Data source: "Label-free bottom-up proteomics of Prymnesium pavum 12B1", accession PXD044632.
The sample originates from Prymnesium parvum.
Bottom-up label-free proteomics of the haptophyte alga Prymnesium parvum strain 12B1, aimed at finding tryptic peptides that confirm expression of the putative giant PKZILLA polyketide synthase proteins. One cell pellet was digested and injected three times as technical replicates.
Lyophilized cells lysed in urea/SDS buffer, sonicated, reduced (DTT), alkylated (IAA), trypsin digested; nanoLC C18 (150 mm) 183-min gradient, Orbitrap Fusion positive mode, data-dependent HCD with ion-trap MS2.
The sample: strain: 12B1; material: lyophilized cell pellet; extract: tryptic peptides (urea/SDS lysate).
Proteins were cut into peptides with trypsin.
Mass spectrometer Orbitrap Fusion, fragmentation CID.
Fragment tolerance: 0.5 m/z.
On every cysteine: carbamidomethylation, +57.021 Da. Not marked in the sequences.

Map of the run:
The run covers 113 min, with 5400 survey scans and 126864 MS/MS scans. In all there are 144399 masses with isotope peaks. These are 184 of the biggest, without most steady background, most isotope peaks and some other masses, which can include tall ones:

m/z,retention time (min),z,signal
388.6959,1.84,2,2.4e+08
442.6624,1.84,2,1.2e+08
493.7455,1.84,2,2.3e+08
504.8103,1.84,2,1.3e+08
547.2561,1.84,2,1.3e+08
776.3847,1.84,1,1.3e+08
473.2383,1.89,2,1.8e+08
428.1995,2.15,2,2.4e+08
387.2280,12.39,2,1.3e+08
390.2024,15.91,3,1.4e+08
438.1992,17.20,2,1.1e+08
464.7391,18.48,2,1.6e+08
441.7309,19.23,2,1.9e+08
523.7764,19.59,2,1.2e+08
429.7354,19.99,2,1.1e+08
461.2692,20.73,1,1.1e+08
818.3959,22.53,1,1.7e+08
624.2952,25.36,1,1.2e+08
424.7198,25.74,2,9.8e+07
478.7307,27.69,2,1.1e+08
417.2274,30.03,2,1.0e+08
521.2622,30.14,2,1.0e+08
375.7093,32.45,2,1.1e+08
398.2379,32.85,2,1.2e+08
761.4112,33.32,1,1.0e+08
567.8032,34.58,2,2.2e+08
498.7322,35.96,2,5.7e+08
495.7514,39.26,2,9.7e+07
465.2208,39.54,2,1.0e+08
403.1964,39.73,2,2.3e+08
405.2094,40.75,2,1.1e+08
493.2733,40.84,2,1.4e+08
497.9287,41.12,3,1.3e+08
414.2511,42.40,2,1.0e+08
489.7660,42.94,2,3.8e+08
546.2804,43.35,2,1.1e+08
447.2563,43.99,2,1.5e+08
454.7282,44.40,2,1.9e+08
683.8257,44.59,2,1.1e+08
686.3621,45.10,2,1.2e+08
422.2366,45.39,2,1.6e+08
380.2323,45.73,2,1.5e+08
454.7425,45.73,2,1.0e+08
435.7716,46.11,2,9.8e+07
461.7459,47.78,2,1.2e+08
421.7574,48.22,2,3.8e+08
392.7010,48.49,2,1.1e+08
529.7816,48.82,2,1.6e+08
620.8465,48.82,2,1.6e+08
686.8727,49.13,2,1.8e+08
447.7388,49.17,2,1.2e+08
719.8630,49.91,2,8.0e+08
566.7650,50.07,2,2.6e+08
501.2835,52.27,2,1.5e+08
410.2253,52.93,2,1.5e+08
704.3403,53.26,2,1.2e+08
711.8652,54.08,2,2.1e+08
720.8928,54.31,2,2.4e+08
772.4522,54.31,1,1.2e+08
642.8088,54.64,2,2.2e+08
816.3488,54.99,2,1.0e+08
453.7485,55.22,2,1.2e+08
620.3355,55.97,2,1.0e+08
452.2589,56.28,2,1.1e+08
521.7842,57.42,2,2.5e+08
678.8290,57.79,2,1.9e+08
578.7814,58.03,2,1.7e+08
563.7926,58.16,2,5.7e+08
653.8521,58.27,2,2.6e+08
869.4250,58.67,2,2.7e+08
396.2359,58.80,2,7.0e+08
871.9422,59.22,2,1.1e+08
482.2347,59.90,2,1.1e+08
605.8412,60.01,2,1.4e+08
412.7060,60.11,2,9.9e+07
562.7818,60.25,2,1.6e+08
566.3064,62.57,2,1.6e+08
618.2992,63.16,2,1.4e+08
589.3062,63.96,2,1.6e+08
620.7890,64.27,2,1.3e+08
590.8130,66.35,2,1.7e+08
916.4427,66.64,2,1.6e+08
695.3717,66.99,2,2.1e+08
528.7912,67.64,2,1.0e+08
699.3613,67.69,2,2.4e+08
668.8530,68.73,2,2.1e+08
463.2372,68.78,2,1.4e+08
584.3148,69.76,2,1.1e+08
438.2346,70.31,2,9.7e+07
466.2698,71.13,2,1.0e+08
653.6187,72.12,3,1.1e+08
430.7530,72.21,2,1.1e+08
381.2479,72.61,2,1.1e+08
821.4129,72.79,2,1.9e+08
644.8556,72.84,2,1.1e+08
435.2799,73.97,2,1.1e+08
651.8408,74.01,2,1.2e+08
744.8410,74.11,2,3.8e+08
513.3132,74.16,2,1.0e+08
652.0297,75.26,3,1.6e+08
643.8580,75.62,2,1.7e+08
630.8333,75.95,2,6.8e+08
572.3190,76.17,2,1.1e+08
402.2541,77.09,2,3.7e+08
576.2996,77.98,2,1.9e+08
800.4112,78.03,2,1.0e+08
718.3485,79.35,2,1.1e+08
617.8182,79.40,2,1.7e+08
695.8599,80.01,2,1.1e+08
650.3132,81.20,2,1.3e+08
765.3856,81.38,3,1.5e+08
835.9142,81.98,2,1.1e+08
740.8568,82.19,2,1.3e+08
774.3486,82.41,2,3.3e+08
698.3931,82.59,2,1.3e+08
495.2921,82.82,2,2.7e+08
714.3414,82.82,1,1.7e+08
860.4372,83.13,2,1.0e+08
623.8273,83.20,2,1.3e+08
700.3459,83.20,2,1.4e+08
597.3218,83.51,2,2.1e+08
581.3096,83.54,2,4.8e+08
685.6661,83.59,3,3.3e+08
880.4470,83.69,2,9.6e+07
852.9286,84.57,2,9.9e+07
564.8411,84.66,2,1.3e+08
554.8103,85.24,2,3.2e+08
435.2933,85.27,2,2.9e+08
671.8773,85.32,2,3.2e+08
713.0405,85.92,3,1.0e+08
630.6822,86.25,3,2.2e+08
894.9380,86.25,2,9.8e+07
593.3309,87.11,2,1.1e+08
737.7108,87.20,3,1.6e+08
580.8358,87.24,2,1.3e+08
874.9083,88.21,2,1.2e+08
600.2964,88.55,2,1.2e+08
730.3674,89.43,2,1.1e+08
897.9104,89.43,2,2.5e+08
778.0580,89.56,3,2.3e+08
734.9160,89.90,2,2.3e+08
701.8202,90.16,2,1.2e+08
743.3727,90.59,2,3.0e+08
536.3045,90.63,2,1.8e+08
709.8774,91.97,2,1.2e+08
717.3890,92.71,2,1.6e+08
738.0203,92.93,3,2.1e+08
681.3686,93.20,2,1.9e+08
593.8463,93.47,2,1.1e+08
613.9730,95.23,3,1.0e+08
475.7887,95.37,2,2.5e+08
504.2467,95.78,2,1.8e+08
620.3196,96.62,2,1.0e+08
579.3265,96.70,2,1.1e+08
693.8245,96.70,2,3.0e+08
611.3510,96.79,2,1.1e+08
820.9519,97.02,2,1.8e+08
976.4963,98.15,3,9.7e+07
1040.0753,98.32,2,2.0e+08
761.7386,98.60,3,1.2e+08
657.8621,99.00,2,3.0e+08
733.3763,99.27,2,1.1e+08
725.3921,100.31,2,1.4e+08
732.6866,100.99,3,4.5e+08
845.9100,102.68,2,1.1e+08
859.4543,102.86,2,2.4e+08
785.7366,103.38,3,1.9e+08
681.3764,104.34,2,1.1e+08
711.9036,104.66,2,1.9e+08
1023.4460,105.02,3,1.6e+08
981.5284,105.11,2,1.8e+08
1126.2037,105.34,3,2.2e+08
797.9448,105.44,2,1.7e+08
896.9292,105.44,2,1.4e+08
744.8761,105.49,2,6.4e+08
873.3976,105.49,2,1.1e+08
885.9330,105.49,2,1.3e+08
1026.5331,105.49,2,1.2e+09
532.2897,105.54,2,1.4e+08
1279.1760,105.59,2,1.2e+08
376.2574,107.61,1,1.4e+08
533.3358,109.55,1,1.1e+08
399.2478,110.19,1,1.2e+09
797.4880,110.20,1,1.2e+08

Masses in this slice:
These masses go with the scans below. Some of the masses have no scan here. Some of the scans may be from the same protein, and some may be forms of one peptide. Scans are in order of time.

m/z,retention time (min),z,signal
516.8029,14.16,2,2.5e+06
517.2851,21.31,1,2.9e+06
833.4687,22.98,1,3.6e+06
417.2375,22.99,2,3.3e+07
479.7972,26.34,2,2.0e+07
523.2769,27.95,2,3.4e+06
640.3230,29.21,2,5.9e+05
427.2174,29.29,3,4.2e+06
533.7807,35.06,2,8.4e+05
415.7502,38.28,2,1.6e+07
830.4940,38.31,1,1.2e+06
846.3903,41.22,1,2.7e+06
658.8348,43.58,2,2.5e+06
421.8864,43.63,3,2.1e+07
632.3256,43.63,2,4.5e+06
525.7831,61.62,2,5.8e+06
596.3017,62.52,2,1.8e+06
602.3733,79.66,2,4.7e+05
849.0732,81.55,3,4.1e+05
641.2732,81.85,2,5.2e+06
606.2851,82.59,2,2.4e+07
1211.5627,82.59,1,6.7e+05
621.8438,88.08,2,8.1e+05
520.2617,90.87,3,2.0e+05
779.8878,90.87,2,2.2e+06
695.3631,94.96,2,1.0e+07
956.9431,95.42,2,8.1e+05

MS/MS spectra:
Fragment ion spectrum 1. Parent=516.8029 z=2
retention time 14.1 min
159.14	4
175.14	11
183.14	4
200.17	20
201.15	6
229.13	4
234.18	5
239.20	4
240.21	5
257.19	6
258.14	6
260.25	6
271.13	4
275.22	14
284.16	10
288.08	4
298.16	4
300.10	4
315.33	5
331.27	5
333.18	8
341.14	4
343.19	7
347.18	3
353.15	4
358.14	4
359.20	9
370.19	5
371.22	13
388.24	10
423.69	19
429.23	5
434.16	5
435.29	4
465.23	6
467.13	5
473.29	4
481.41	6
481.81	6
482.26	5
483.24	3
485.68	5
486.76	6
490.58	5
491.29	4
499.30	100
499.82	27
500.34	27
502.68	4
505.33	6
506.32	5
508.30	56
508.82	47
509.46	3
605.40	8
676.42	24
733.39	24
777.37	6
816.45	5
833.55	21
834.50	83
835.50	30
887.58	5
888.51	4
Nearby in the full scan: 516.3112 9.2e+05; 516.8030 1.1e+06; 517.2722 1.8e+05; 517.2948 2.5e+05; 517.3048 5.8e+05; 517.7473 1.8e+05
Fragment annotation: 234.18 (y2+ +SK) | 347.18 (y3+ +L) | 434.16 (y4+ +S) | 505.33 (y5+ +A) | 833.55 (y9+) | 200.17 (b2+ +AK) | 257.19 (b3+ +G) | 358.14 (b4+ +T) | 429.23 (b5+ +A) | 816.45 (y9-NH3+) | 183.14 (b2-NH3+) | 239.20 (b3-H2O+) | 240.21 (b3-NH3+) | 341.14 (b4-NH3+) | 229.13 (a3+)
Plausible peptides:
1. AKGTAVASLSK [very strong, 99%]
From: Uncharacterized protein (AB1Y20_002362, A0AB34JAW7)

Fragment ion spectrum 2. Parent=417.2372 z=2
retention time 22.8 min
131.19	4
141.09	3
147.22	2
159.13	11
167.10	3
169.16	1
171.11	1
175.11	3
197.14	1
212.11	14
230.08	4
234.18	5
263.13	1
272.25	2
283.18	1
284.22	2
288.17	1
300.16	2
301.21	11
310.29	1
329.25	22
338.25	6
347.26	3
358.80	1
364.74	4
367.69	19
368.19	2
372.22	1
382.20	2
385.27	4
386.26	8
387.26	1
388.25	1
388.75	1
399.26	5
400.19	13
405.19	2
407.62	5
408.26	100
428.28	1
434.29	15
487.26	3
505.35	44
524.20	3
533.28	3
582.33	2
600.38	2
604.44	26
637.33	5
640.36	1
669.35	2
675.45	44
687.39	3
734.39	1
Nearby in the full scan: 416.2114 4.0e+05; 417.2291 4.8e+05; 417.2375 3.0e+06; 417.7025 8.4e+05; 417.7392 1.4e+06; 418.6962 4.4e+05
Relative to scan 1, this peptide measures about 199.13 Da lighter. The peaks in common include that scan's y2+, y3+, y4+ and y5+. Moved by the same mass: that scan's b4+ to 159.13 (b2+ here), b5+ to 230.08 (b3+ here).
Fragment annotation: 234.18 (y2+ +SK) | 347.26 (y3+ +L) | 434.29 (y4+ +S) | 505.35 (y5+ +A) | 604.44 (y6+ +V) | 675.45 (y7+ +A) | 338.25 (y7++) | 159.13 (b2+ +GT) | 230.08 (b3+ +A) | 329.25 (b4+ +V) | 400.19 (b5+ +A) | 487.26 (b6+ +S) | 600.38 (b7+ +L) | 687.39 (b8+ +S) | 141.09 (b2-H2O+) | 212.11 (b3-H2O+) | 382.20 (b5-H2O+) | 131.19 (a2+) | 301.21 (a4+) | 408.26 (precursor-H2O++)
Plausible peptides:
1. GTAVASLSK [very strong, 99%]
From: Uncharacterized protein (AB1Y20_002362, A0AB34JAW7)

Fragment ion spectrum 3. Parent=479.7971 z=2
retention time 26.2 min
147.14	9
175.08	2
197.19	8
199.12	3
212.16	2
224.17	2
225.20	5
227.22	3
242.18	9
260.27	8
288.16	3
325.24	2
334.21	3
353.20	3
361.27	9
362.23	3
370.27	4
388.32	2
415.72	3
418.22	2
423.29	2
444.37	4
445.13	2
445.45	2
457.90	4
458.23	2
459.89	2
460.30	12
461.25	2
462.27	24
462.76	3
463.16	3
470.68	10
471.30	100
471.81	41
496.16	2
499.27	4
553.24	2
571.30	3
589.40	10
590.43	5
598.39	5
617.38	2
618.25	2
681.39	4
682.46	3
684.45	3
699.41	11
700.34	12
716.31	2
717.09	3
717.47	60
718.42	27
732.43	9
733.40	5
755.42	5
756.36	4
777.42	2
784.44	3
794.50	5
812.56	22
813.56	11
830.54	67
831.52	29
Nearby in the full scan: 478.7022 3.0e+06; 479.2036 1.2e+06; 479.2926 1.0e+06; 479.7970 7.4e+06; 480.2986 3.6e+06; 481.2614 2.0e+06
Fragment annotation: 147.14 (y1+ +K) | 260.27 (y2+ +L) | 361.27 (y3+ +T) | 460.30 (y4+ +V) | 589.40 (y5+ +E) | 717.47 (y6+ +Q) | 830.54 (y7+ +I) | 242.18 (b2+ +KI) | 370.27 (b3+ +Q) | 499.27 (b4+ +E) | 598.39 (b5+ +V) | 699.41 (b6+ +T) | 812.56 (b7+ +L) | 571.30 (y5-H2O+) | 700.34 (y6-NH3+) | 224.17 (b2-H2O+) | 225.20 (b2-NH3+) | 353.20 (b3-NH3+) | 681.39 (b6-H2O+) | 794.50 (b7-H2O+) | 470.68 (precursor-H2O++) | 362.23 (y3+ 13C) | 461.25 (y4+ 13C) | 718.42 (y6+ 13C) | 813.56 (b7+ 13C) | 831.52 (y7+ 13C)
Plausible peptides:
1. KIQEVTLK [very strong, 99%]
From: Uncharacterized protein (AB1Y20_002362, A0AB34JAW7)

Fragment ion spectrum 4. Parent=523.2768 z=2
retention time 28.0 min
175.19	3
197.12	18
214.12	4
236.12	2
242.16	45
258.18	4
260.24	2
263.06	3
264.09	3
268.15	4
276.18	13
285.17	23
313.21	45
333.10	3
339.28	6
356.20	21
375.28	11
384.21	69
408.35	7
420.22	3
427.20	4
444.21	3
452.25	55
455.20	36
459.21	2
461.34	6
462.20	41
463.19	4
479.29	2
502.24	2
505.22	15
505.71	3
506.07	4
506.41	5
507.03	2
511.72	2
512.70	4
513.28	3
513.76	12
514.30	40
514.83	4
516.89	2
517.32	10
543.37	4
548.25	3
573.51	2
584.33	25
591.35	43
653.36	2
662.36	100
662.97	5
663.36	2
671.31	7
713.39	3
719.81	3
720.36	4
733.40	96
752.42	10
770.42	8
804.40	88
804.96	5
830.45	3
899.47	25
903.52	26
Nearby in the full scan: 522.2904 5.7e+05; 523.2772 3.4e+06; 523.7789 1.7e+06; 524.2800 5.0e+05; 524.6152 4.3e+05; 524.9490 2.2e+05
Fragment annotation: 276.18 (y2+ +EK) | 375.28 (y3+ +V) | 462.20 (y4+ +S) | 591.35 (y5+ +E) | 662.36 (y6+ +A) | 733.40 (y7+ +A) | 804.40 (y8+ +A) | 903.52 (y9+ +V) | 452.25 (y9++) | 242.16 (b3+ +AAV) | 313.21 (b4+ +A) | 384.21 (b5+ +A) | 455.20 (b6+ +A) | 584.33 (b7+ +E) | 671.31 (b8+ +S) | 770.42 (b9+ +V) | 899.47 (b10+ +E) | 258.18 (y2-H2O+) | 653.36 (b8-H2O+) | 752.42 (b9-H2O+) | 214.12 (a3+) | 285.17 (a4+) | 356.20 (a5+) | 514.30 (precursor-H2O++) | 463.19 (y4+ 13C)
Plausible peptides:
1. AAVAAAESVEK [very strong, 99%]
From: Uncharacterized protein (AB1Y20_005371, A0AB34J5M2)

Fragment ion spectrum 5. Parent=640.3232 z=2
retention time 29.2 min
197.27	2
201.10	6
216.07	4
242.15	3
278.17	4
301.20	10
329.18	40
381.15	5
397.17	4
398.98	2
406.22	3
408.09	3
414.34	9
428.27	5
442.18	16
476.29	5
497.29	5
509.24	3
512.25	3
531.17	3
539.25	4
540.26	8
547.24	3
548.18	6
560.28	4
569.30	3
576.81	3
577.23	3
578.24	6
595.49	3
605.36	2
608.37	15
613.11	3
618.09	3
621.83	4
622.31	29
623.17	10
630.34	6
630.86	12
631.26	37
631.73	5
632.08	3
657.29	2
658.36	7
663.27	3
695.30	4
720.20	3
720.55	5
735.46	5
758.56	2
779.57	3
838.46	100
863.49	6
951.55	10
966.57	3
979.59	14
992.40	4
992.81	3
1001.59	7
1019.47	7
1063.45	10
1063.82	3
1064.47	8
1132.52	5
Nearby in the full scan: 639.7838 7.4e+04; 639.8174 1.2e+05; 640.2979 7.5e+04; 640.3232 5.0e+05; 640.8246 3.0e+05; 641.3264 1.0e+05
Fragment annotation: 838.46 (y8+) | 951.55 (y9+ +L) | 476.29 (y9++) | 201.10 (b2+ +AE) | 329.18 (b3+ +Q) | 442.18 (b4+ +L) | 539.25 (b5+ +P) | 979.59 (b9+) | 414.34 (a4+) | 301.20 (y3+ or a3+) | 631.26 (precursor-H2O++)
Plausible peptides:
1. AEQLPVGM[Oxidation]HPGK [very strong, 98%]
From: Uncharacterized protein (AB1Y20_002362, A0AB34JAW7)

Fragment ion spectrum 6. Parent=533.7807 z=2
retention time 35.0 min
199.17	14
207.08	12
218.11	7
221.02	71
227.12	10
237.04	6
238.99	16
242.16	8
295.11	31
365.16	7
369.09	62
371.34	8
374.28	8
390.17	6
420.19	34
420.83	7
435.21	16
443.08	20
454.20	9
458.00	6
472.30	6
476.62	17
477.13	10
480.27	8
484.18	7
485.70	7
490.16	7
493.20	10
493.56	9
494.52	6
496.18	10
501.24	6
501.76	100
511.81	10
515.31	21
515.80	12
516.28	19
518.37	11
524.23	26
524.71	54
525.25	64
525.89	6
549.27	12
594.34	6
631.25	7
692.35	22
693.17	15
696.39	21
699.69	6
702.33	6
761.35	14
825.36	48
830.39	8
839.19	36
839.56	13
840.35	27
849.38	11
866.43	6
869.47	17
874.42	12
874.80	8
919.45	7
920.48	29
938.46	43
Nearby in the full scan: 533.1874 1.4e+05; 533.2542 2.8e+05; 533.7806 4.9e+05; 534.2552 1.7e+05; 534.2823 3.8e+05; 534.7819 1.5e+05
Fragment annotation: 218.11 (y2+ +AK) | 365.16 (y3+ +F) | 549.27 (y5+ +PS) | 696.39 (y6+ +M[Oxidation]) | 825.36 (y7+ +E) | 938.46 (y8+ +I) | 242.16 (b2+ +KI) | 371.34 (b3+ +E) | 518.37 (b4+ +M[Oxidation]) | 702.33 (b6+ +PS) | 849.38 (b7+ +F) | 920.48 (b8+ +A) | 435.21 (y4-NH3+) | 501.24 (b4-NH3+) | 525.25 (precursor-H2O++)
Plausible peptides:
1. KIEM[Oxidation]PSFAK [very strong, 99%]
From: Uncharacterized protein (AB1Y20_002362, A0AB34JAW7)

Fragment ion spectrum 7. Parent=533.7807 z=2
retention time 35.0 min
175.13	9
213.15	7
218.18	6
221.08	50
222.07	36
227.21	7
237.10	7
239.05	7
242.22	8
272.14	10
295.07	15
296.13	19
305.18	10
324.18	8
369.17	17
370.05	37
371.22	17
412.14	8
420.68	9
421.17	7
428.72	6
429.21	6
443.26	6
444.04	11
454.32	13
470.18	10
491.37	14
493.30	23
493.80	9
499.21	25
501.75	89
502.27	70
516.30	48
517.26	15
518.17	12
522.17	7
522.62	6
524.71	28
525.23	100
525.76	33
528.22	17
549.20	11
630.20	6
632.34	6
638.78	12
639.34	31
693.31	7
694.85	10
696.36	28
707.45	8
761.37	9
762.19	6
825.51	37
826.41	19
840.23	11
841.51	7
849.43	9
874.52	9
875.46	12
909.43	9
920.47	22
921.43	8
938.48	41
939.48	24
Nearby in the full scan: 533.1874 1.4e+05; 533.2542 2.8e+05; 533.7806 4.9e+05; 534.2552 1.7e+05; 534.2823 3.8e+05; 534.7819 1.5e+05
The same precursor as scan 6 and at about the same time. Recurring here: scan 6's b3+, b7+, b8+, y2+, y5+, y6+, y7+ and y8+.
Fragment annotation: 218.18 (y2+ +AK) | 549.20 (y5+ +PSF) | 696.36 (y6+ +M[Oxidation]) | 825.51 (y7+ +E) | 938.48 (y8+ +I) | 242.22 (b2+ +KI) | 371.22 (b3+ +E) | 849.43 (b7+) | 920.47 (b8+ +A) | 525.23 (precursor-H2O++) | 525.76 (precursor-NH3++) | 826.41 (y7+ 13C) | 939.48 (y8+ 13C)
Plausible peptides:
1. KIEM[Oxidation]PSFAK [very strong, 98%]
From: Uncharacterized protein (AB1Y20_002362, A0AB34JAW7)

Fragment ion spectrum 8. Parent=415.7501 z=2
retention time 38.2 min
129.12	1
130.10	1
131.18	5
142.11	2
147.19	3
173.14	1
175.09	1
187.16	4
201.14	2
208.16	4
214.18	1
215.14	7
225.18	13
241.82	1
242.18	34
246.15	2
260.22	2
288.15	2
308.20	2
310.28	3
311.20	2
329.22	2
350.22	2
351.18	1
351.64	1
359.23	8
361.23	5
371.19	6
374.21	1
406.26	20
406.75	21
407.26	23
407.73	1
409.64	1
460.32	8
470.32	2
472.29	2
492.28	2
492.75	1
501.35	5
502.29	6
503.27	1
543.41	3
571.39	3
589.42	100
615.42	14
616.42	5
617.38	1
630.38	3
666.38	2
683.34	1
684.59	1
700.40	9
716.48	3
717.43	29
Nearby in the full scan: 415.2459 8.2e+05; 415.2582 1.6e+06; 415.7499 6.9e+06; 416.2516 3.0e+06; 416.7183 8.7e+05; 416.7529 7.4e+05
Compared with scan 3, the neutral mass is about 128.09 Da lighter. The peaks in common include that scan's y1+, y2+, y3+, y4+, y5+ and y6+. Moved by the same mass: that scan's b3+ to 242.18 (b2+ here), b4+ to 371.19 (b3+ here), b5+ to 470.32 (b4+ here).
Fragment annotation: 147.19 (y1+ +K) | 260.22 (y2+ +L) | 361.23 (y3+ +T) | 460.32 (y4+ +V) | 589.42 (y5+ +E) | 717.43 (y6+ +Q) | 359.23 (y6++) | 242.18 (b2+ +IQ) | 371.19 (b3+ +E) | 470.32 (b4+ +V) | 700.40 (y6-NH3+) | 225.18 (b2-NH3+) | 543.41 (a5+) | 406.75 (precursor-H2O++)
Plausible peptides:
1. IQEVTLK [very strong, 99%]
From: Uncharacterized protein (AB1Y20_002362, A0AB34JAW7)

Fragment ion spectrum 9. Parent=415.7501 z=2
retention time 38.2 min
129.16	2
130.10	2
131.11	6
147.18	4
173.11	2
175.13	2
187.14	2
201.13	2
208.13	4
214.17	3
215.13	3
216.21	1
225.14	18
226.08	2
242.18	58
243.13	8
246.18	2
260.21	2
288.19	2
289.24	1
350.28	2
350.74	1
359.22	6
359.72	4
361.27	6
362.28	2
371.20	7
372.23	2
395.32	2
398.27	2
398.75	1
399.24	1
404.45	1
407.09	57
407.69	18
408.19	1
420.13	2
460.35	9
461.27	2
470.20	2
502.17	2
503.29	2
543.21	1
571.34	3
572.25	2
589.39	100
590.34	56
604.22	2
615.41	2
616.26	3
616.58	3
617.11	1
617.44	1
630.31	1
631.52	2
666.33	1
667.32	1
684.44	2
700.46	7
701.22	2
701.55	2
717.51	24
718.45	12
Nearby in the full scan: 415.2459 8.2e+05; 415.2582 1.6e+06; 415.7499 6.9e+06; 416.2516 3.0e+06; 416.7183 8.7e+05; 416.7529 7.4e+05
The same precursor as scan 8 and at about the same time. The peaks in common include that scan's b4+, y1+, y2+, y3+, y4+, y5+, y6+ and y6++.
Fragment annotation: 147.18 (y1+ +K) | 260.21 (y2+ +L) | 361.27 (y3+ +T) | 460.35 (y4+ +V) | 589.39 (y5+ +E) | 717.51 (y6+ +Q) | 359.22 (y6++) | 242.18 (b2+ +IQ) | 371.20 (b3+ +E) | 470.20 (b4+ +V) | 130.10 (y1-NH3+) | 700.46 (y6-NH3+) | 225.14 (b2-NH3+) | 214.17 (a2+) | 407.09 (precursor-H2O++) | 407.69 (precursor-NH3++) | 362.28 (y3+ 13C) | 372.23 (b3+ 13C) | 461.27 (y4+ 13C) | 718.45 (y6+ 13C)
Plausible peptides:
1. IQEVTLK [very strong, 99%]
From: Uncharacterized protein (AB1Y20_002362, A0AB34JAW7)

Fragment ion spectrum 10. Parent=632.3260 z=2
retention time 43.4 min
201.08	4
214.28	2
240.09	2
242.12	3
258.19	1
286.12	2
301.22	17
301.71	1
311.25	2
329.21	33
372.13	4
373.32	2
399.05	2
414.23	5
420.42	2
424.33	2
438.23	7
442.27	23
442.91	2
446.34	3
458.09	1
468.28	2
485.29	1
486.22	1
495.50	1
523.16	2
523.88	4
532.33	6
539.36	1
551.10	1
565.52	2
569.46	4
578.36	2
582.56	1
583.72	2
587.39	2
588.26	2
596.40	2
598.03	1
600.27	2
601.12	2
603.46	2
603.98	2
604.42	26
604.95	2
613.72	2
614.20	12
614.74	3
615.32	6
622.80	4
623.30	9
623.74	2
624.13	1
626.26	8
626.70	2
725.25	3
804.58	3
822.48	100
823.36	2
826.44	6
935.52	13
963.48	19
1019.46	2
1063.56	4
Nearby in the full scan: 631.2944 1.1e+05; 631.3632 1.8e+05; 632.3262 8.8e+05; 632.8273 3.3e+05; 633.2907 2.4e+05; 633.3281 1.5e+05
Against scan 5, the neutral mass is about 15.99 Da lighter. The peaks in common include that scan's b2+, b3+ and b4+. Shifted by that mass, divided by the ion's charge: scan 5's b9+ to 963.48, y8+ to 822.48, y9+ to 935.52, y9++ to 468.28.
Fragment annotation: 301.22 (y3+ +PGK) | 438.23 (y4+ +H) | 569.46 (y5+ +M) | 626.26 (y6+ +G) | 725.25 (y7+ +V) | 822.48 (y8+ +P) | 935.52 (y9+ +L) | 468.28 (y9++) | 1063.56 (y10+ +Q) | 532.33 (y10++) | 201.08 (b2+ +AE) | 329.21 (b3+ +Q) | 442.27 (b4+ +L) | 826.44 (b8+) | 963.48 (b9+ +H) | 414.23 (a4+) | 623.30 (precursor-H2O++) | 823.36 (y8+ 13C)
Plausible peptides:
1. AEQLPVGMHPGK [very strong, 99%]
From: Uncharacterized protein (AB1Y20_002362, A0AB34JAW7)

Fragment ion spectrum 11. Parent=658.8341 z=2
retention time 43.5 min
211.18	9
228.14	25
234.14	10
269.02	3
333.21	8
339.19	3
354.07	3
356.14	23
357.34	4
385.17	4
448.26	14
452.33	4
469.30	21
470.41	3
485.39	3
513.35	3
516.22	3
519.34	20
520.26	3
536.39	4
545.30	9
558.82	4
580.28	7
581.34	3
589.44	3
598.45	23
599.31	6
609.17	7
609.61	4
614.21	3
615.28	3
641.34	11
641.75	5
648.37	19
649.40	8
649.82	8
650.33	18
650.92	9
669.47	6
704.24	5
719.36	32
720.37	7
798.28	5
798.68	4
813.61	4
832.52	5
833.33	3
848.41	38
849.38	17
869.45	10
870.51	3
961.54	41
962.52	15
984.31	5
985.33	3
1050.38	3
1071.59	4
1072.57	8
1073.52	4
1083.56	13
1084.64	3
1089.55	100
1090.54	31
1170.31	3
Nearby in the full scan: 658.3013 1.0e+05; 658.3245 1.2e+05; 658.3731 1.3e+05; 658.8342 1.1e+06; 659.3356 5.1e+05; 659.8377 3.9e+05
Fragment annotation: 234.14 (y2+ +SK) | 333.21 (y3+ +V) | 448.26 (y4+ +D) | 519.34 (y5+ +A) | 648.37 (y6+ +E) | 719.36 (y7+ +A) | 848.41 (y8+ +E) | 961.54 (y9+ +L) | 1089.55 (y10+ +Q) | 545.30 (y10++) | 228.14 (b2+ +VQ) | 356.14 (b3+ +Q) | 469.30 (b4+ +L) | 598.45 (b5+ +E) | 669.47 (b6+ +A) | 798.28 (b7+ +E) | 869.45 (b8+ +A) | 1083.56 (b10+ +DV) | 1071.59 (y10-H2O+) | 1072.57 (y10-NH3+) | 211.18 (b2-NH3+) | 339.19 (b3-NH3+) | 452.33 (b4-NH3+) | 580.28 (b5-H2O+) | 641.34 (a6+) | 649.82 (precursor-H2O++) | 470.41 (b4+ 13C) | 520.26 (y5+ 13C) | 599.31 (b5+ 13C) | 649.40 (y6+ 13C) | 720.37 (y7+ 13C) | 849.38 (y8+ 13C) | 870.51 (b8+ 13C) | 962.52 (y9+ 13C) | 1073.52 (y10-NH3+ 13C) | 1084.64 (b10+ 13C) | 1090.54 (y10+ 13C)
Plausible peptides:
1. VQQLEAEADVSK [very strong, 99%]
From: PspA/IM30 family protein (AB1Y20_021106, A0AB34JJG1)

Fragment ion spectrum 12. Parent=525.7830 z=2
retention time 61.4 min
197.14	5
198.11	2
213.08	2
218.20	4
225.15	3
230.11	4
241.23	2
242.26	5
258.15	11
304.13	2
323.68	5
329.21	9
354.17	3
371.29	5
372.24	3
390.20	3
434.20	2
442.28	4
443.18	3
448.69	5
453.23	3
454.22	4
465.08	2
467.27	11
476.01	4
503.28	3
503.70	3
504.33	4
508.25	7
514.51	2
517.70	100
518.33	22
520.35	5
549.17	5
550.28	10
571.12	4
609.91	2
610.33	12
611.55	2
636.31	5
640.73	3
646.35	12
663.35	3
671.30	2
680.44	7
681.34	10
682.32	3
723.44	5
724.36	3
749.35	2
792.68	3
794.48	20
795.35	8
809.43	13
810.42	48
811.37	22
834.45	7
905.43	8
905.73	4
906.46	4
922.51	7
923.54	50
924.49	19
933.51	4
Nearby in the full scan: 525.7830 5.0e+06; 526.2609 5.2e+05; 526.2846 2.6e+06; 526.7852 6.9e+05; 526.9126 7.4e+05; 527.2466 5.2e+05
Relative to scan 6, this peptide measures about 16.00 Da lighter. The peaks in common include that scan's b2+, b3+ and y2+. Shifted by that mass: that scan's y6+ to 680.44, y7+ to 809.43, y8+ to 922.51.
Fragment annotation: 218.20 (y2+ +AK) | 680.44 (y6+) | 809.43 (y7+ +E) | 922.51 (y8+ +I) | 242.26 (b2+ +KI) | 371.29 (b3+ +E) | 434.20 (y4-H2O+) | 663.35 (y6-NH3+) | 225.15 (b2-NH3+) | 354.17 (b3-NH3+) | 517.70 (precursor-NH3++)
Plausible peptides:
1. KIEMPSFAK [very strong, 99%]
From: Uncharacterized protein (AB1Y20_002362, A0AB34JAW7)

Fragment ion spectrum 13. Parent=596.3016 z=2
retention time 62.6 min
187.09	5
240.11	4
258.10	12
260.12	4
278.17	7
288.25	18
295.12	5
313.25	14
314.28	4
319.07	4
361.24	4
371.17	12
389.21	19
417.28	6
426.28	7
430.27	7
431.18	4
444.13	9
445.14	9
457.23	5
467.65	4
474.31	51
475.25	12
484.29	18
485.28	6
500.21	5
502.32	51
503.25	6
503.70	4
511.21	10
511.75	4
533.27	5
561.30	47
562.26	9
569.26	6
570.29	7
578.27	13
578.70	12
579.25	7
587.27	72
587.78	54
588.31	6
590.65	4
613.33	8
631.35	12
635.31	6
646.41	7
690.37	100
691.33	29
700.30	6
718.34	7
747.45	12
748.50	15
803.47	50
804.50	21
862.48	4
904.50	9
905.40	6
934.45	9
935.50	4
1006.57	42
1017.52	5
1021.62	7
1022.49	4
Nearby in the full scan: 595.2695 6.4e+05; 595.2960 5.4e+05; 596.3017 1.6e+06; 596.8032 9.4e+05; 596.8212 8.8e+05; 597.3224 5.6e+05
Fragment annotation: 288.25 (y2+ +IR) | 417.28 (y3+ +E) | 474.31 (y4+ +G) | 561.30 (y5+ +S) | 690.37 (y6+ +E) | 803.47 (y7+ +I) | 934.45 (y8+ +M) | 1021.62 (y9+ +S) | 511.21 (y9++) | 258.10 (b3+ +LGS) | 389.21 (b4+ +M) | 502.32 (b5+ +I) | 631.35 (b6+ +E) | 718.34 (b7+ +S) | 904.50 (b9+ +GE) | 1017.52 (b10+ +I) | 457.23 (y4-NH3+) | 240.11 (b3-H2O+) | 371.17 (b4-H2O+) | 484.29 (b5-H2O+) | 613.33 (b6-H2O+) | 700.30 (b7-H2O+) | 361.24 (a4+) | 747.45 (a8+) | 587.27 (precursor-H2O++) | 475.25 (y4+ 13C) | 485.28 (b5-H2O+ 13C) | 503.25 (b5+ 13C) | 562.26 (y5+ 13C) | 691.33 (y6+ 13C) | 804.50 (y7+ 13C) | 905.40 (b9+ 13C) | 935.50 (y8+ 13C) | 1022.49 (y9+ 13C)
Plausible peptides:
1. LGSMIESGEIR [very strong, 99%]
From: Uncharacterized protein (AB1Y20_005371, A0AB34J5M2)

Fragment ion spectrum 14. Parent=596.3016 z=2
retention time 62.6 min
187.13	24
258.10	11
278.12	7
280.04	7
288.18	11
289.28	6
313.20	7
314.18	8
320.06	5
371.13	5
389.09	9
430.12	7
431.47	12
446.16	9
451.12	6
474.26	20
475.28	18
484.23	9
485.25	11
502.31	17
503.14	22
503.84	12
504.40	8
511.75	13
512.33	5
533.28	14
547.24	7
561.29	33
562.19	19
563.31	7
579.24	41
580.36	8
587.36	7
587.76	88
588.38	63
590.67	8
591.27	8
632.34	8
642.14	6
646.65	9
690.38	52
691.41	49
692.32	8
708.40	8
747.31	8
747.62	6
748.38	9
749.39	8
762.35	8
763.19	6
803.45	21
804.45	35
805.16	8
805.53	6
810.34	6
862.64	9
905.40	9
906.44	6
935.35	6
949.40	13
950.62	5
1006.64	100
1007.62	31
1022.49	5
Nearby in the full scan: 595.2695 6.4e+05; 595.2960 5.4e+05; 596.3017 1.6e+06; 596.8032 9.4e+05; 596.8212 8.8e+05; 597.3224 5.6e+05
The same precursor as scan 13 and at about the same time. Recurring here: scan 13's b3+, b4+, b5+, y2+, y4+, y5+, y6+ and y7+.
Fragment annotation: 288.18 (y2+ +IR) | 474.26 (y4+ +GE) | 561.29 (y5+ +S) | 690.38 (y6+ +E) | 803.45 (y7+ +I) | 511.75 (y9++ +SM) | 258.10 (b3+ +LGS) | 389.09 (b4+ +M) | 502.31 (b5+ +I) | 371.13 (b4-H2O+) | 484.23 (b5-H2O+) | 587.76 (precursor-H2O++)
Plausible peptides:
1. LGSMIESGEIR [very strong, 99%]
From: Uncharacterized protein (AB1Y20_005371, A0AB34J5M2)

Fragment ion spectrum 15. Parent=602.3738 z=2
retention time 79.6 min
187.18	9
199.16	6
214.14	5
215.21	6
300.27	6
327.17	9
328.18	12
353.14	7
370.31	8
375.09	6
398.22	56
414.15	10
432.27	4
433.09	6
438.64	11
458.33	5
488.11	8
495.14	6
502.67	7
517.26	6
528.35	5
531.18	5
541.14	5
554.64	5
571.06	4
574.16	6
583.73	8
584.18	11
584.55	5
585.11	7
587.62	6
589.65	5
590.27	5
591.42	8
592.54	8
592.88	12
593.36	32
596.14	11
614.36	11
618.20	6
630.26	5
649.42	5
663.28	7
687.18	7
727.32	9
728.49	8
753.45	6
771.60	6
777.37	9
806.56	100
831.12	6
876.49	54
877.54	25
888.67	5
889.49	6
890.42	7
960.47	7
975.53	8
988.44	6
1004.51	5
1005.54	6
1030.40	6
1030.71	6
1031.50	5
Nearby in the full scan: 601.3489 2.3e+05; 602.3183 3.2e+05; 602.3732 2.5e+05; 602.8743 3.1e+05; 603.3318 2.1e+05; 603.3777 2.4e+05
Fragment annotation: 806.56 (y8+) | 877.54 (y9+ +A) | 214.14 (b3+ +AAA) | 327.17 (b4+ +L) | 398.22 (b5+ +A) | 960.47 (b11+) | 590.27 (b7-H2O+) | 370.31 (a5+) | 593.36 (precursor-H2O++)
Plausible peptides:
1. AAALAPIPAALPK [very strong, 99%]
From: CRC domain-containing protein (AB1Y20_016697, A0AB34IDJ9)

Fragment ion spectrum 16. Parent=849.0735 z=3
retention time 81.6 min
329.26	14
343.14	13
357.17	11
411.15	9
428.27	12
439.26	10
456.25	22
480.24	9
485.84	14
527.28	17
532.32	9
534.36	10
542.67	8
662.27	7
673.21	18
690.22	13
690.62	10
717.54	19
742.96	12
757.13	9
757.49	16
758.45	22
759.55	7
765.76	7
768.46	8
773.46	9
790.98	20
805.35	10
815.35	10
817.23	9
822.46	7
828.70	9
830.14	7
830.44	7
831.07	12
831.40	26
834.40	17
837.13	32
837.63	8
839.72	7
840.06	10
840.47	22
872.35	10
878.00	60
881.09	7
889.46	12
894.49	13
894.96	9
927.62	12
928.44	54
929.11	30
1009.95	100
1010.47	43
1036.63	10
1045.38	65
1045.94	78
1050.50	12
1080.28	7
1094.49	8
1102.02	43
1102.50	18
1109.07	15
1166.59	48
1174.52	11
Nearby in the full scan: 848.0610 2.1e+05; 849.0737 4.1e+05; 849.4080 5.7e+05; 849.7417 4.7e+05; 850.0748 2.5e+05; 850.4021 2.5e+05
Fragment annotation: 485.84 (y10++) | 542.67 (y11++ +N) | 717.54 (y14++ +GEY) | 834.40 (y16++ +SF) | 878.00 (y17++ +S) | 928.44 (y18++ +T) | 1009.95 (y19++ +Y) | 1045.94 (y20++ +A) | 1102.02 (y21++ +L) | 1166.59 (y22++ +E) | 343.14 (b3+ +VNE) | 456.25 (b4+ +L) | 527.28 (b5+ +A) | 690.22 (b6+ +Y) | 837.13 (b15++) | 673.21 (b6-NH3+) | 662.27 (a6+) | 790.98 (y15++ or b7+)
Plausible peptides:
1. VNELAYTSSFGEYNPGGGKDQIAK [strong, 90%]
From: Uncharacterized protein (AB1Y20_023498, A0AB34JDH5)

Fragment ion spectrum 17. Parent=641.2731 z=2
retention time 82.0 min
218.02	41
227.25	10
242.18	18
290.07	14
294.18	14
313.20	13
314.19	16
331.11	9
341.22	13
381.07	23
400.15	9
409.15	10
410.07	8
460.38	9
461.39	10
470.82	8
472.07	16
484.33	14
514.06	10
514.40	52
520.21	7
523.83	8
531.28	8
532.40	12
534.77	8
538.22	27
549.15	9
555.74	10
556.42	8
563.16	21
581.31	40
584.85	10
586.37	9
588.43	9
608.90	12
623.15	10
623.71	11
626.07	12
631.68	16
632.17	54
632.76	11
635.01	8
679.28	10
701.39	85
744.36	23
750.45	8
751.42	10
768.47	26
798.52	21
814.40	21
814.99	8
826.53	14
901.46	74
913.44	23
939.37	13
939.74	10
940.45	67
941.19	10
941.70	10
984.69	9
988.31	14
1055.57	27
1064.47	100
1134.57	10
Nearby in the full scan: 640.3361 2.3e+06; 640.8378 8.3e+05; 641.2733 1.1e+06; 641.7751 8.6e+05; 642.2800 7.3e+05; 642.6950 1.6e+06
Fragment annotation: 294.18 (y2+ +FK) | 409.15 (y3+ +D) | 538.22 (y4+ +E) | 701.39 (y5+ +Y) | 814.40 (y6+ +L) | 901.46 (y7+ +S) | 1064.47 (y8+ +Y) | 218.02 (b2+ +GC) | 381.07 (b3+ +Y) | 581.31 (b5+ +SL) | 744.36 (b6+ +Y) | 988.31 (b8+ +ED) | 520.21 (y4-H2O+) | 523.83 (y8-H2O++) | 563.16 (b5-H2O+) | 632.17 (precursor-H2O++)
Plausible peptides:
1. GCYSLYEDFK [very strong, 99%]
From: Uncharacterized protein (AB1Y20_002362, A0AB34JAW7)

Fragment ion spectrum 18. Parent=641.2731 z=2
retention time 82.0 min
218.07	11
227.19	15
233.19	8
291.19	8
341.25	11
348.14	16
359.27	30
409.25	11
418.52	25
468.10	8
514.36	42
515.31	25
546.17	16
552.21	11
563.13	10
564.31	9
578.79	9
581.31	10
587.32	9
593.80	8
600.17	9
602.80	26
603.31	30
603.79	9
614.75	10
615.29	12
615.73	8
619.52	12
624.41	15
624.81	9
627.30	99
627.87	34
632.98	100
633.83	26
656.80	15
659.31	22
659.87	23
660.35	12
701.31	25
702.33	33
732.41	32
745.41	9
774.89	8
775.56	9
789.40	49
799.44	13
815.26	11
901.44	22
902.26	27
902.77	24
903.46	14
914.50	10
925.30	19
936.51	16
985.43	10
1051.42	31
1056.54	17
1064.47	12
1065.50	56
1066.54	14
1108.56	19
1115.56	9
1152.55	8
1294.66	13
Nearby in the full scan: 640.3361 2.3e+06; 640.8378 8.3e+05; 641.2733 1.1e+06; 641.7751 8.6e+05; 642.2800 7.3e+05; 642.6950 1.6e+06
The same precursor as scan 17 and at about the same time. Shared peaks include that scan's b2+, b5+, y3+, y5+, y7+ and y8+.
Fragment annotation: 409.25 (y3+ +DFK) | 701.31 (y5+ +YE) | 901.44 (y7+ +SL) | 1064.47 (y8+ +Y) | 218.07 (b2+ +GC) | 468.10 (b4+ +YS) | 581.31 (b5+ +L) | 563.13 (b5-H2O+)
Plausible peptides:
1. GCYSLYEDFK [strong, 90%]
From: Uncharacterized protein (AB1Y20_002362, A0AB34JAW7)

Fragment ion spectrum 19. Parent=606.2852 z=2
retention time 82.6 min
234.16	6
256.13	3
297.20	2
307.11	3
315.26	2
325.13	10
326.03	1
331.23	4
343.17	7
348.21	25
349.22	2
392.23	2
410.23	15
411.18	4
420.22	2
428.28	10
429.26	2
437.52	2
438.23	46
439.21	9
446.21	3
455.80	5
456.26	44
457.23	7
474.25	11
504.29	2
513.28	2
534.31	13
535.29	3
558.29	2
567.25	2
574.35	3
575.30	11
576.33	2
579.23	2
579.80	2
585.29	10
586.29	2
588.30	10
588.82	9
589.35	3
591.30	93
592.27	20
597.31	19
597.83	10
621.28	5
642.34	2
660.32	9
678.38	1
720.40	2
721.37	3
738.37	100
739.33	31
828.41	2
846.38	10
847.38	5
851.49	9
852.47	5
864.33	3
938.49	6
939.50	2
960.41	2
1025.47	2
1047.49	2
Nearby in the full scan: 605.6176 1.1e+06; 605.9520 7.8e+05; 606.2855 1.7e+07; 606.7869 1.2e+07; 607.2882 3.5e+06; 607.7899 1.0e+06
Fragment annotation: 234.16 (y2+ +SK) | 348.21 (y3+ +N) | 534.31 (y4+ +W) | 591.30 (y5+ +G) | 738.37 (y6+ +F) | 851.49 (y7+ +L) | 938.49 (y8+ +S) | 1025.47 (y9+ +S) | 513.28 (y9++) | 474.25 (b5+) | 621.28 (b6+ +F) | 678.38 (b7+ +G) | 864.33 (b8+ +W) | 331.23 (y3-NH3+) | 574.35 (y5-NH3+) | 720.40 (y6-H2O+) | 721.37 (y6-NH3+) | 256.13 (b3-H2O+) | 343.17 (b4-H2O+) | 456.26 (b5-H2O+) | 660.32 (b7-H2O+) | 846.38 (b8-H2O+) | 960.41 (b9-H2O+) | 1047.49 (b10-H2O+) | 446.21 (a5+) | 597.31 (precursor-H2O++) | 457.23 (b5-H2O+ 13C) | 535.29 (y4+ 13C) | 592.27 (y5+ 13C) | 739.33 (y6+ 13C) | 847.38 (b8-H2O+ 13C) | 852.47 (y7+ 13C) | 939.50 (y8+ 13C)
Plausible peptides:
1. EGSSLFGWNSK [very strong, 99%]
From: Uncharacterized protein (AB1Y20_002362, A0AB34JAW7)

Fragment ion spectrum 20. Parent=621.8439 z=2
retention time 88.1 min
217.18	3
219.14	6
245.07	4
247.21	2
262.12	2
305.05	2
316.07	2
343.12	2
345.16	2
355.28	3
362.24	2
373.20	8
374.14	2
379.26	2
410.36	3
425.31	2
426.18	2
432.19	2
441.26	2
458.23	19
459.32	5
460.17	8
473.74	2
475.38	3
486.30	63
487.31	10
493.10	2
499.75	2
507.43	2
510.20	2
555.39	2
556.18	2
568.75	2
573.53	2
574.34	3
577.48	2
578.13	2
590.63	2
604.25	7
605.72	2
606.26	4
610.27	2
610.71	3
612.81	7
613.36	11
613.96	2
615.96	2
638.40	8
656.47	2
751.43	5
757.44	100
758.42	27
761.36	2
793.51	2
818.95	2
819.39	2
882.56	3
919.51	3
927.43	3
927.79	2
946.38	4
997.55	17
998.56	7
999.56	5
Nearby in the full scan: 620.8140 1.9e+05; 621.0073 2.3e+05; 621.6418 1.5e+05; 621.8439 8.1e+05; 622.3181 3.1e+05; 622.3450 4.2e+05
Fragment annotation: 432.19 (y4+) | 757.44 (y7+ +PLD) | 499.75 (y10++ +AGI) | 245.07 (b2+ +ML) | 373.20 (b4+ +AG) | 486.30 (b5+ +I) | 355.28 (b4-H2O+) | 217.18 (a2+) | 458.23 (a5+) | 612.81 (precursor-H2O++) | 374.14 (b4+ 13C) | 487.31 (b5+ 13C) | 758.42 (y7+ 13C)
Plausible peptides:
1. MLAGIPLDSGIR [very strong, 99%]
From: COP9 signalosome complex subunit 4 (AB1Y20_003869, A0AB34J5X1)

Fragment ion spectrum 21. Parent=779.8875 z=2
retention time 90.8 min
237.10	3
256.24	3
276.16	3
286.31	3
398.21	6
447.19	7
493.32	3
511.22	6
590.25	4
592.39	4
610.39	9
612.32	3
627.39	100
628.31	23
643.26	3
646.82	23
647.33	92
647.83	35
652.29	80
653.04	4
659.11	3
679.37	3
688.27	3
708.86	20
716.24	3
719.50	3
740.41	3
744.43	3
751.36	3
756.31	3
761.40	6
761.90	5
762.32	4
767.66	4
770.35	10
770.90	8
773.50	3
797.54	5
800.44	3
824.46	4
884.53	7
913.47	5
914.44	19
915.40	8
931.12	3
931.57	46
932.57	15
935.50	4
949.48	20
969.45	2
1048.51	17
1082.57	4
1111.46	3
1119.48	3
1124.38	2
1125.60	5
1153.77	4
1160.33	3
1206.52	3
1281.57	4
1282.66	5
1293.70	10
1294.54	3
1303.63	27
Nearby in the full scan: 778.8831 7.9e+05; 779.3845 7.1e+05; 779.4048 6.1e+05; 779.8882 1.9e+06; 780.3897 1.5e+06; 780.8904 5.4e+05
Fragment annotation: 590.25 (y5+) | 719.50 (y6+ +E) | 949.48 (y8+ +DD) | 1048.51 (y9+ +V) | 1119.48 (y10+ +A) | 1206.52 (y11+ +S) | 1303.63 (y12+ +P) | 652.29 (y12++) | 708.86 (y13++ +L) | 744.43 (y14++ +A) | 256.24 (b3+ +AAL) | 511.22 (b6+ +PSA) | 610.39 (b7+ +V) | 969.45 (b10+ +DDE) | 1082.57 (b11+ +L) | 1281.57 (b13+ +AQ) | 493.32 (b6-H2O+) | 592.39 (b7-H2O+) | 1125.60 (a12+) | 770.90 (precursor-H2O++)
Plausible peptides:
1. AALPSAVDDELAQMK [very strong, 99%]
From: PspA/IM30 family protein (AB1Y20_021106, A0AB34JJG1)

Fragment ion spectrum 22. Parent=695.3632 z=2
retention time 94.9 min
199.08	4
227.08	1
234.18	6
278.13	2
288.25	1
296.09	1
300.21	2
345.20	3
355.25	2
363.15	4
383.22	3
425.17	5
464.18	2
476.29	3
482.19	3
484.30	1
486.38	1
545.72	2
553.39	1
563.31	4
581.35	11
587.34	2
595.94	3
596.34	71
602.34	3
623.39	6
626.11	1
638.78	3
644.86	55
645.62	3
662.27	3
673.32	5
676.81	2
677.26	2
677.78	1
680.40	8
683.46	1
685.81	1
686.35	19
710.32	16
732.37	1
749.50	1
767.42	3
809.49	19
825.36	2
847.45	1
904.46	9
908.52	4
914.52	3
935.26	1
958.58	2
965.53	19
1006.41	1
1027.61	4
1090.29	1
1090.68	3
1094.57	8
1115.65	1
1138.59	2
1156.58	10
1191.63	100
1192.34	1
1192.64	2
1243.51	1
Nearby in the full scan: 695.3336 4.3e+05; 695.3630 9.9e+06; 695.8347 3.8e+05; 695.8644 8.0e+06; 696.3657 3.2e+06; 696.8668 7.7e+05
Fragment annotation: 234.18 (y2+ +SK) | 363.15 (y3+ +E) | 476.29 (y4+ +L) | 623.39 (y5+ +F) | 710.32 (y6+ +S) | 809.49 (y7+ +V) | 908.52 (y8+ +V) | 965.53 (y9+ +G) | 1094.57 (y10+ +E) | 1191.63 (y11+ +P) | 596.34 (y11++) | 644.86 (y12++ +P) | 199.08 (b2+ +TP) | 425.17 (b4+ +PE) | 482.19 (b5+ +G) | 581.35 (b6+ +V) | 680.40 (b7+ +V) | 767.42 (b8+ +S) | 914.52 (b9+ +F) | 1027.61 (b10+ +L) | 1156.58 (b11+ +E) | 345.20 (y3-H2O+) | 587.34 (y11-H2O++) | 278.13 (b3-H2O+) | 563.31 (b6-H2O+) | 662.27 (b7-H2O+) | 686.35 (precursor-H2O++)
Plausible peptides:
1. TPPEGVVSFLESK [very strong, 99%]
From: Uncharacterized protein (AB1Y20_002362, A0AB34JAW7)

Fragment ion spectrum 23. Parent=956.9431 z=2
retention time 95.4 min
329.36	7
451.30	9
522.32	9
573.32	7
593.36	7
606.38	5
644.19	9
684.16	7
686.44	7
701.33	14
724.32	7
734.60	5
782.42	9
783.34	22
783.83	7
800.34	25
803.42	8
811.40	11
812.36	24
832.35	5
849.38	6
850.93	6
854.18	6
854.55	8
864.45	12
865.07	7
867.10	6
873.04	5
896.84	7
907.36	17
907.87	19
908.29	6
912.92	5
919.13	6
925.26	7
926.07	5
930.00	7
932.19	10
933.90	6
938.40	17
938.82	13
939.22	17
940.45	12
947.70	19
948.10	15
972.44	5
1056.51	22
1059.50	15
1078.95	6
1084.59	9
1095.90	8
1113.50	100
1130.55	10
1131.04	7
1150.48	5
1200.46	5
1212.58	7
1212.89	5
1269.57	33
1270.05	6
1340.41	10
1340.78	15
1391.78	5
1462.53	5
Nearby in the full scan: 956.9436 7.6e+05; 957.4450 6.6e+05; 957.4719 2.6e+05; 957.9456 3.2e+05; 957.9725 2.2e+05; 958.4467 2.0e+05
Fragment annotation: 451.30 (y3+ +FER) | 522.32 (y4+ +A) | 593.36 (y5+ +A) | 724.32 (y6+ +M) | 811.40 (y7+ +S) | 1056.51 (y10+ +TGS) | 1113.50 (y11+ +G) | 1212.58 (y12+ +V) | 1269.57 (y13+ +G) | 1340.78 (y14+ +A) | 907.87 (y18++) | 573.32 (b5+) | 644.19 (b6+ +A) | 701.33 (b7+ +G) | 800.34 (b8+ +V) | 1391.78 (b15+) | 1462.53 (b16+ +A) | 938.40 (y9-NH3+) | 684.16 (b7-NH3+) | 782.42 (b8-H2O+) | 783.34 (b8-NH3+) | 1084.59 (b12-H2O+) | 947.70 (precursor-H2O++)
Plausible peptides:
1. VNDMLAGVGTGSSMAAFER [very strong, 99%]
From: PspA/IM30 family protein (AB1Y20_021106, A0AB34JJG1)

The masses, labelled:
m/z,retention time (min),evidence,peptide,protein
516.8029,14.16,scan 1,AKGTAVASLSK,Uncharacterized protein (A0AB34JAW7)
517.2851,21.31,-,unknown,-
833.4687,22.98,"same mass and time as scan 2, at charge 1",GTAVASLSK,Uncharacterized protein (A0AB34JAW7)
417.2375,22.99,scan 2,GTAVASLSK,Uncharacterized protein (A0AB34JAW7)
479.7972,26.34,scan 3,KIQEVTLK,Uncharacterized protein (A0AB34JAW7)
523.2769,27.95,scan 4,AAVAAAESVEK,Uncharacterized protein (A0AB34J5M2)
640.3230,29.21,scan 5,AEQLPVGM[Oxidation]HPGK,Uncharacterized protein (A0AB34JAW7)
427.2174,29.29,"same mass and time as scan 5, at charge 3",AEQLPVGM[Oxidation]HPGK,Uncharacterized protein (A0AB34JAW7)
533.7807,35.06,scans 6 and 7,KIEM[Oxidation]PSFAK,Uncharacterized protein (A0AB34JAW7)
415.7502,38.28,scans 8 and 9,IQEVTLK,Uncharacterized protein (A0AB34JAW7)
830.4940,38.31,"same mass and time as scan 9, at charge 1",IQEVTLK,Uncharacterized protein (A0AB34JAW7)
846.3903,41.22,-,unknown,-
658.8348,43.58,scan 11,VQQLEAEADVSK,PspA/IM30 family protein (A0AB34JJG1)
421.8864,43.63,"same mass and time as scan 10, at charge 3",AEQLPVGMHPGK,Uncharacterized protein (A0AB34JAW7)
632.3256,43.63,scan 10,AEQLPVGMHPGK,Uncharacterized protein (A0AB34JAW7)
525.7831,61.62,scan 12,KIEMPSFAK,Uncharacterized protein (A0AB34JAW7)
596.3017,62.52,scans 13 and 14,LGSMIESGEIR,Uncharacterized protein (A0AB34J5M2)
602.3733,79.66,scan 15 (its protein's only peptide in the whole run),AAALAPIPAALPK,CRC domain-containing protein (A0AB34IDJ9) (rests on one peptide)
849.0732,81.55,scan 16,VNELAYTSSFGEYNPGGGKDQIAK,Uncharacterized protein (A0AB34JDH5)
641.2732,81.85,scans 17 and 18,GCYSLYEDFK,Uncharacterized protein (A0AB34JAW7)
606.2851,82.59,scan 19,EGSSLFGWNSK,Uncharacterized protein (A0AB34JAW7)
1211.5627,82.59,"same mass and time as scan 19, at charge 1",EGSSLFGWNSK,Uncharacterized protein (A0AB34JAW7)
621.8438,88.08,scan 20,MLAGIPLDSGIR,COP9 signalosome complex subunit 4 (A0AB34J5X1)
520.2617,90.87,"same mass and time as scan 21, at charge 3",AALPSAVDDELAQMK,PspA/IM30 family protein (A0AB34JJG1)
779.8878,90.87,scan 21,AALPSAVDDELAQMK,PspA/IM30 family protein (A0AB34JJG1)
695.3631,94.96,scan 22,TPPEGVVSFLESK,Uncharacterized protein (A0AB34JAW7)
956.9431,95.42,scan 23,VNDMLAGVGTGSSMAAFER,PspA/IM30 family protein (A0AB34JJG1)

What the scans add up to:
- Scans 1, 2, 3, 5, 6, 7, 8, 9, 10, 12, 17, 18, 19 and 22: 9 peptides of Uncharacterized protein (AB1Y20_002362, A0AB34JAW7). These scans cover residues 11-42, 48-70 and 76-94 of its 159 residues.
- Scans 4, 13 and 14: 2 peptides of Uncharacterized protein (AB1Y20_005371, A0AB34J5M2). These scans cover residues 63-73 and 138-148 of its 274 residues.
- Scans 11, 21 and 23: 3 peptides of PspA/IM30 family protein (AB1Y20_021106, A0AB34JJG1). These scans cover residues 192-210, 215-226 and 263-277 of its 287 residues.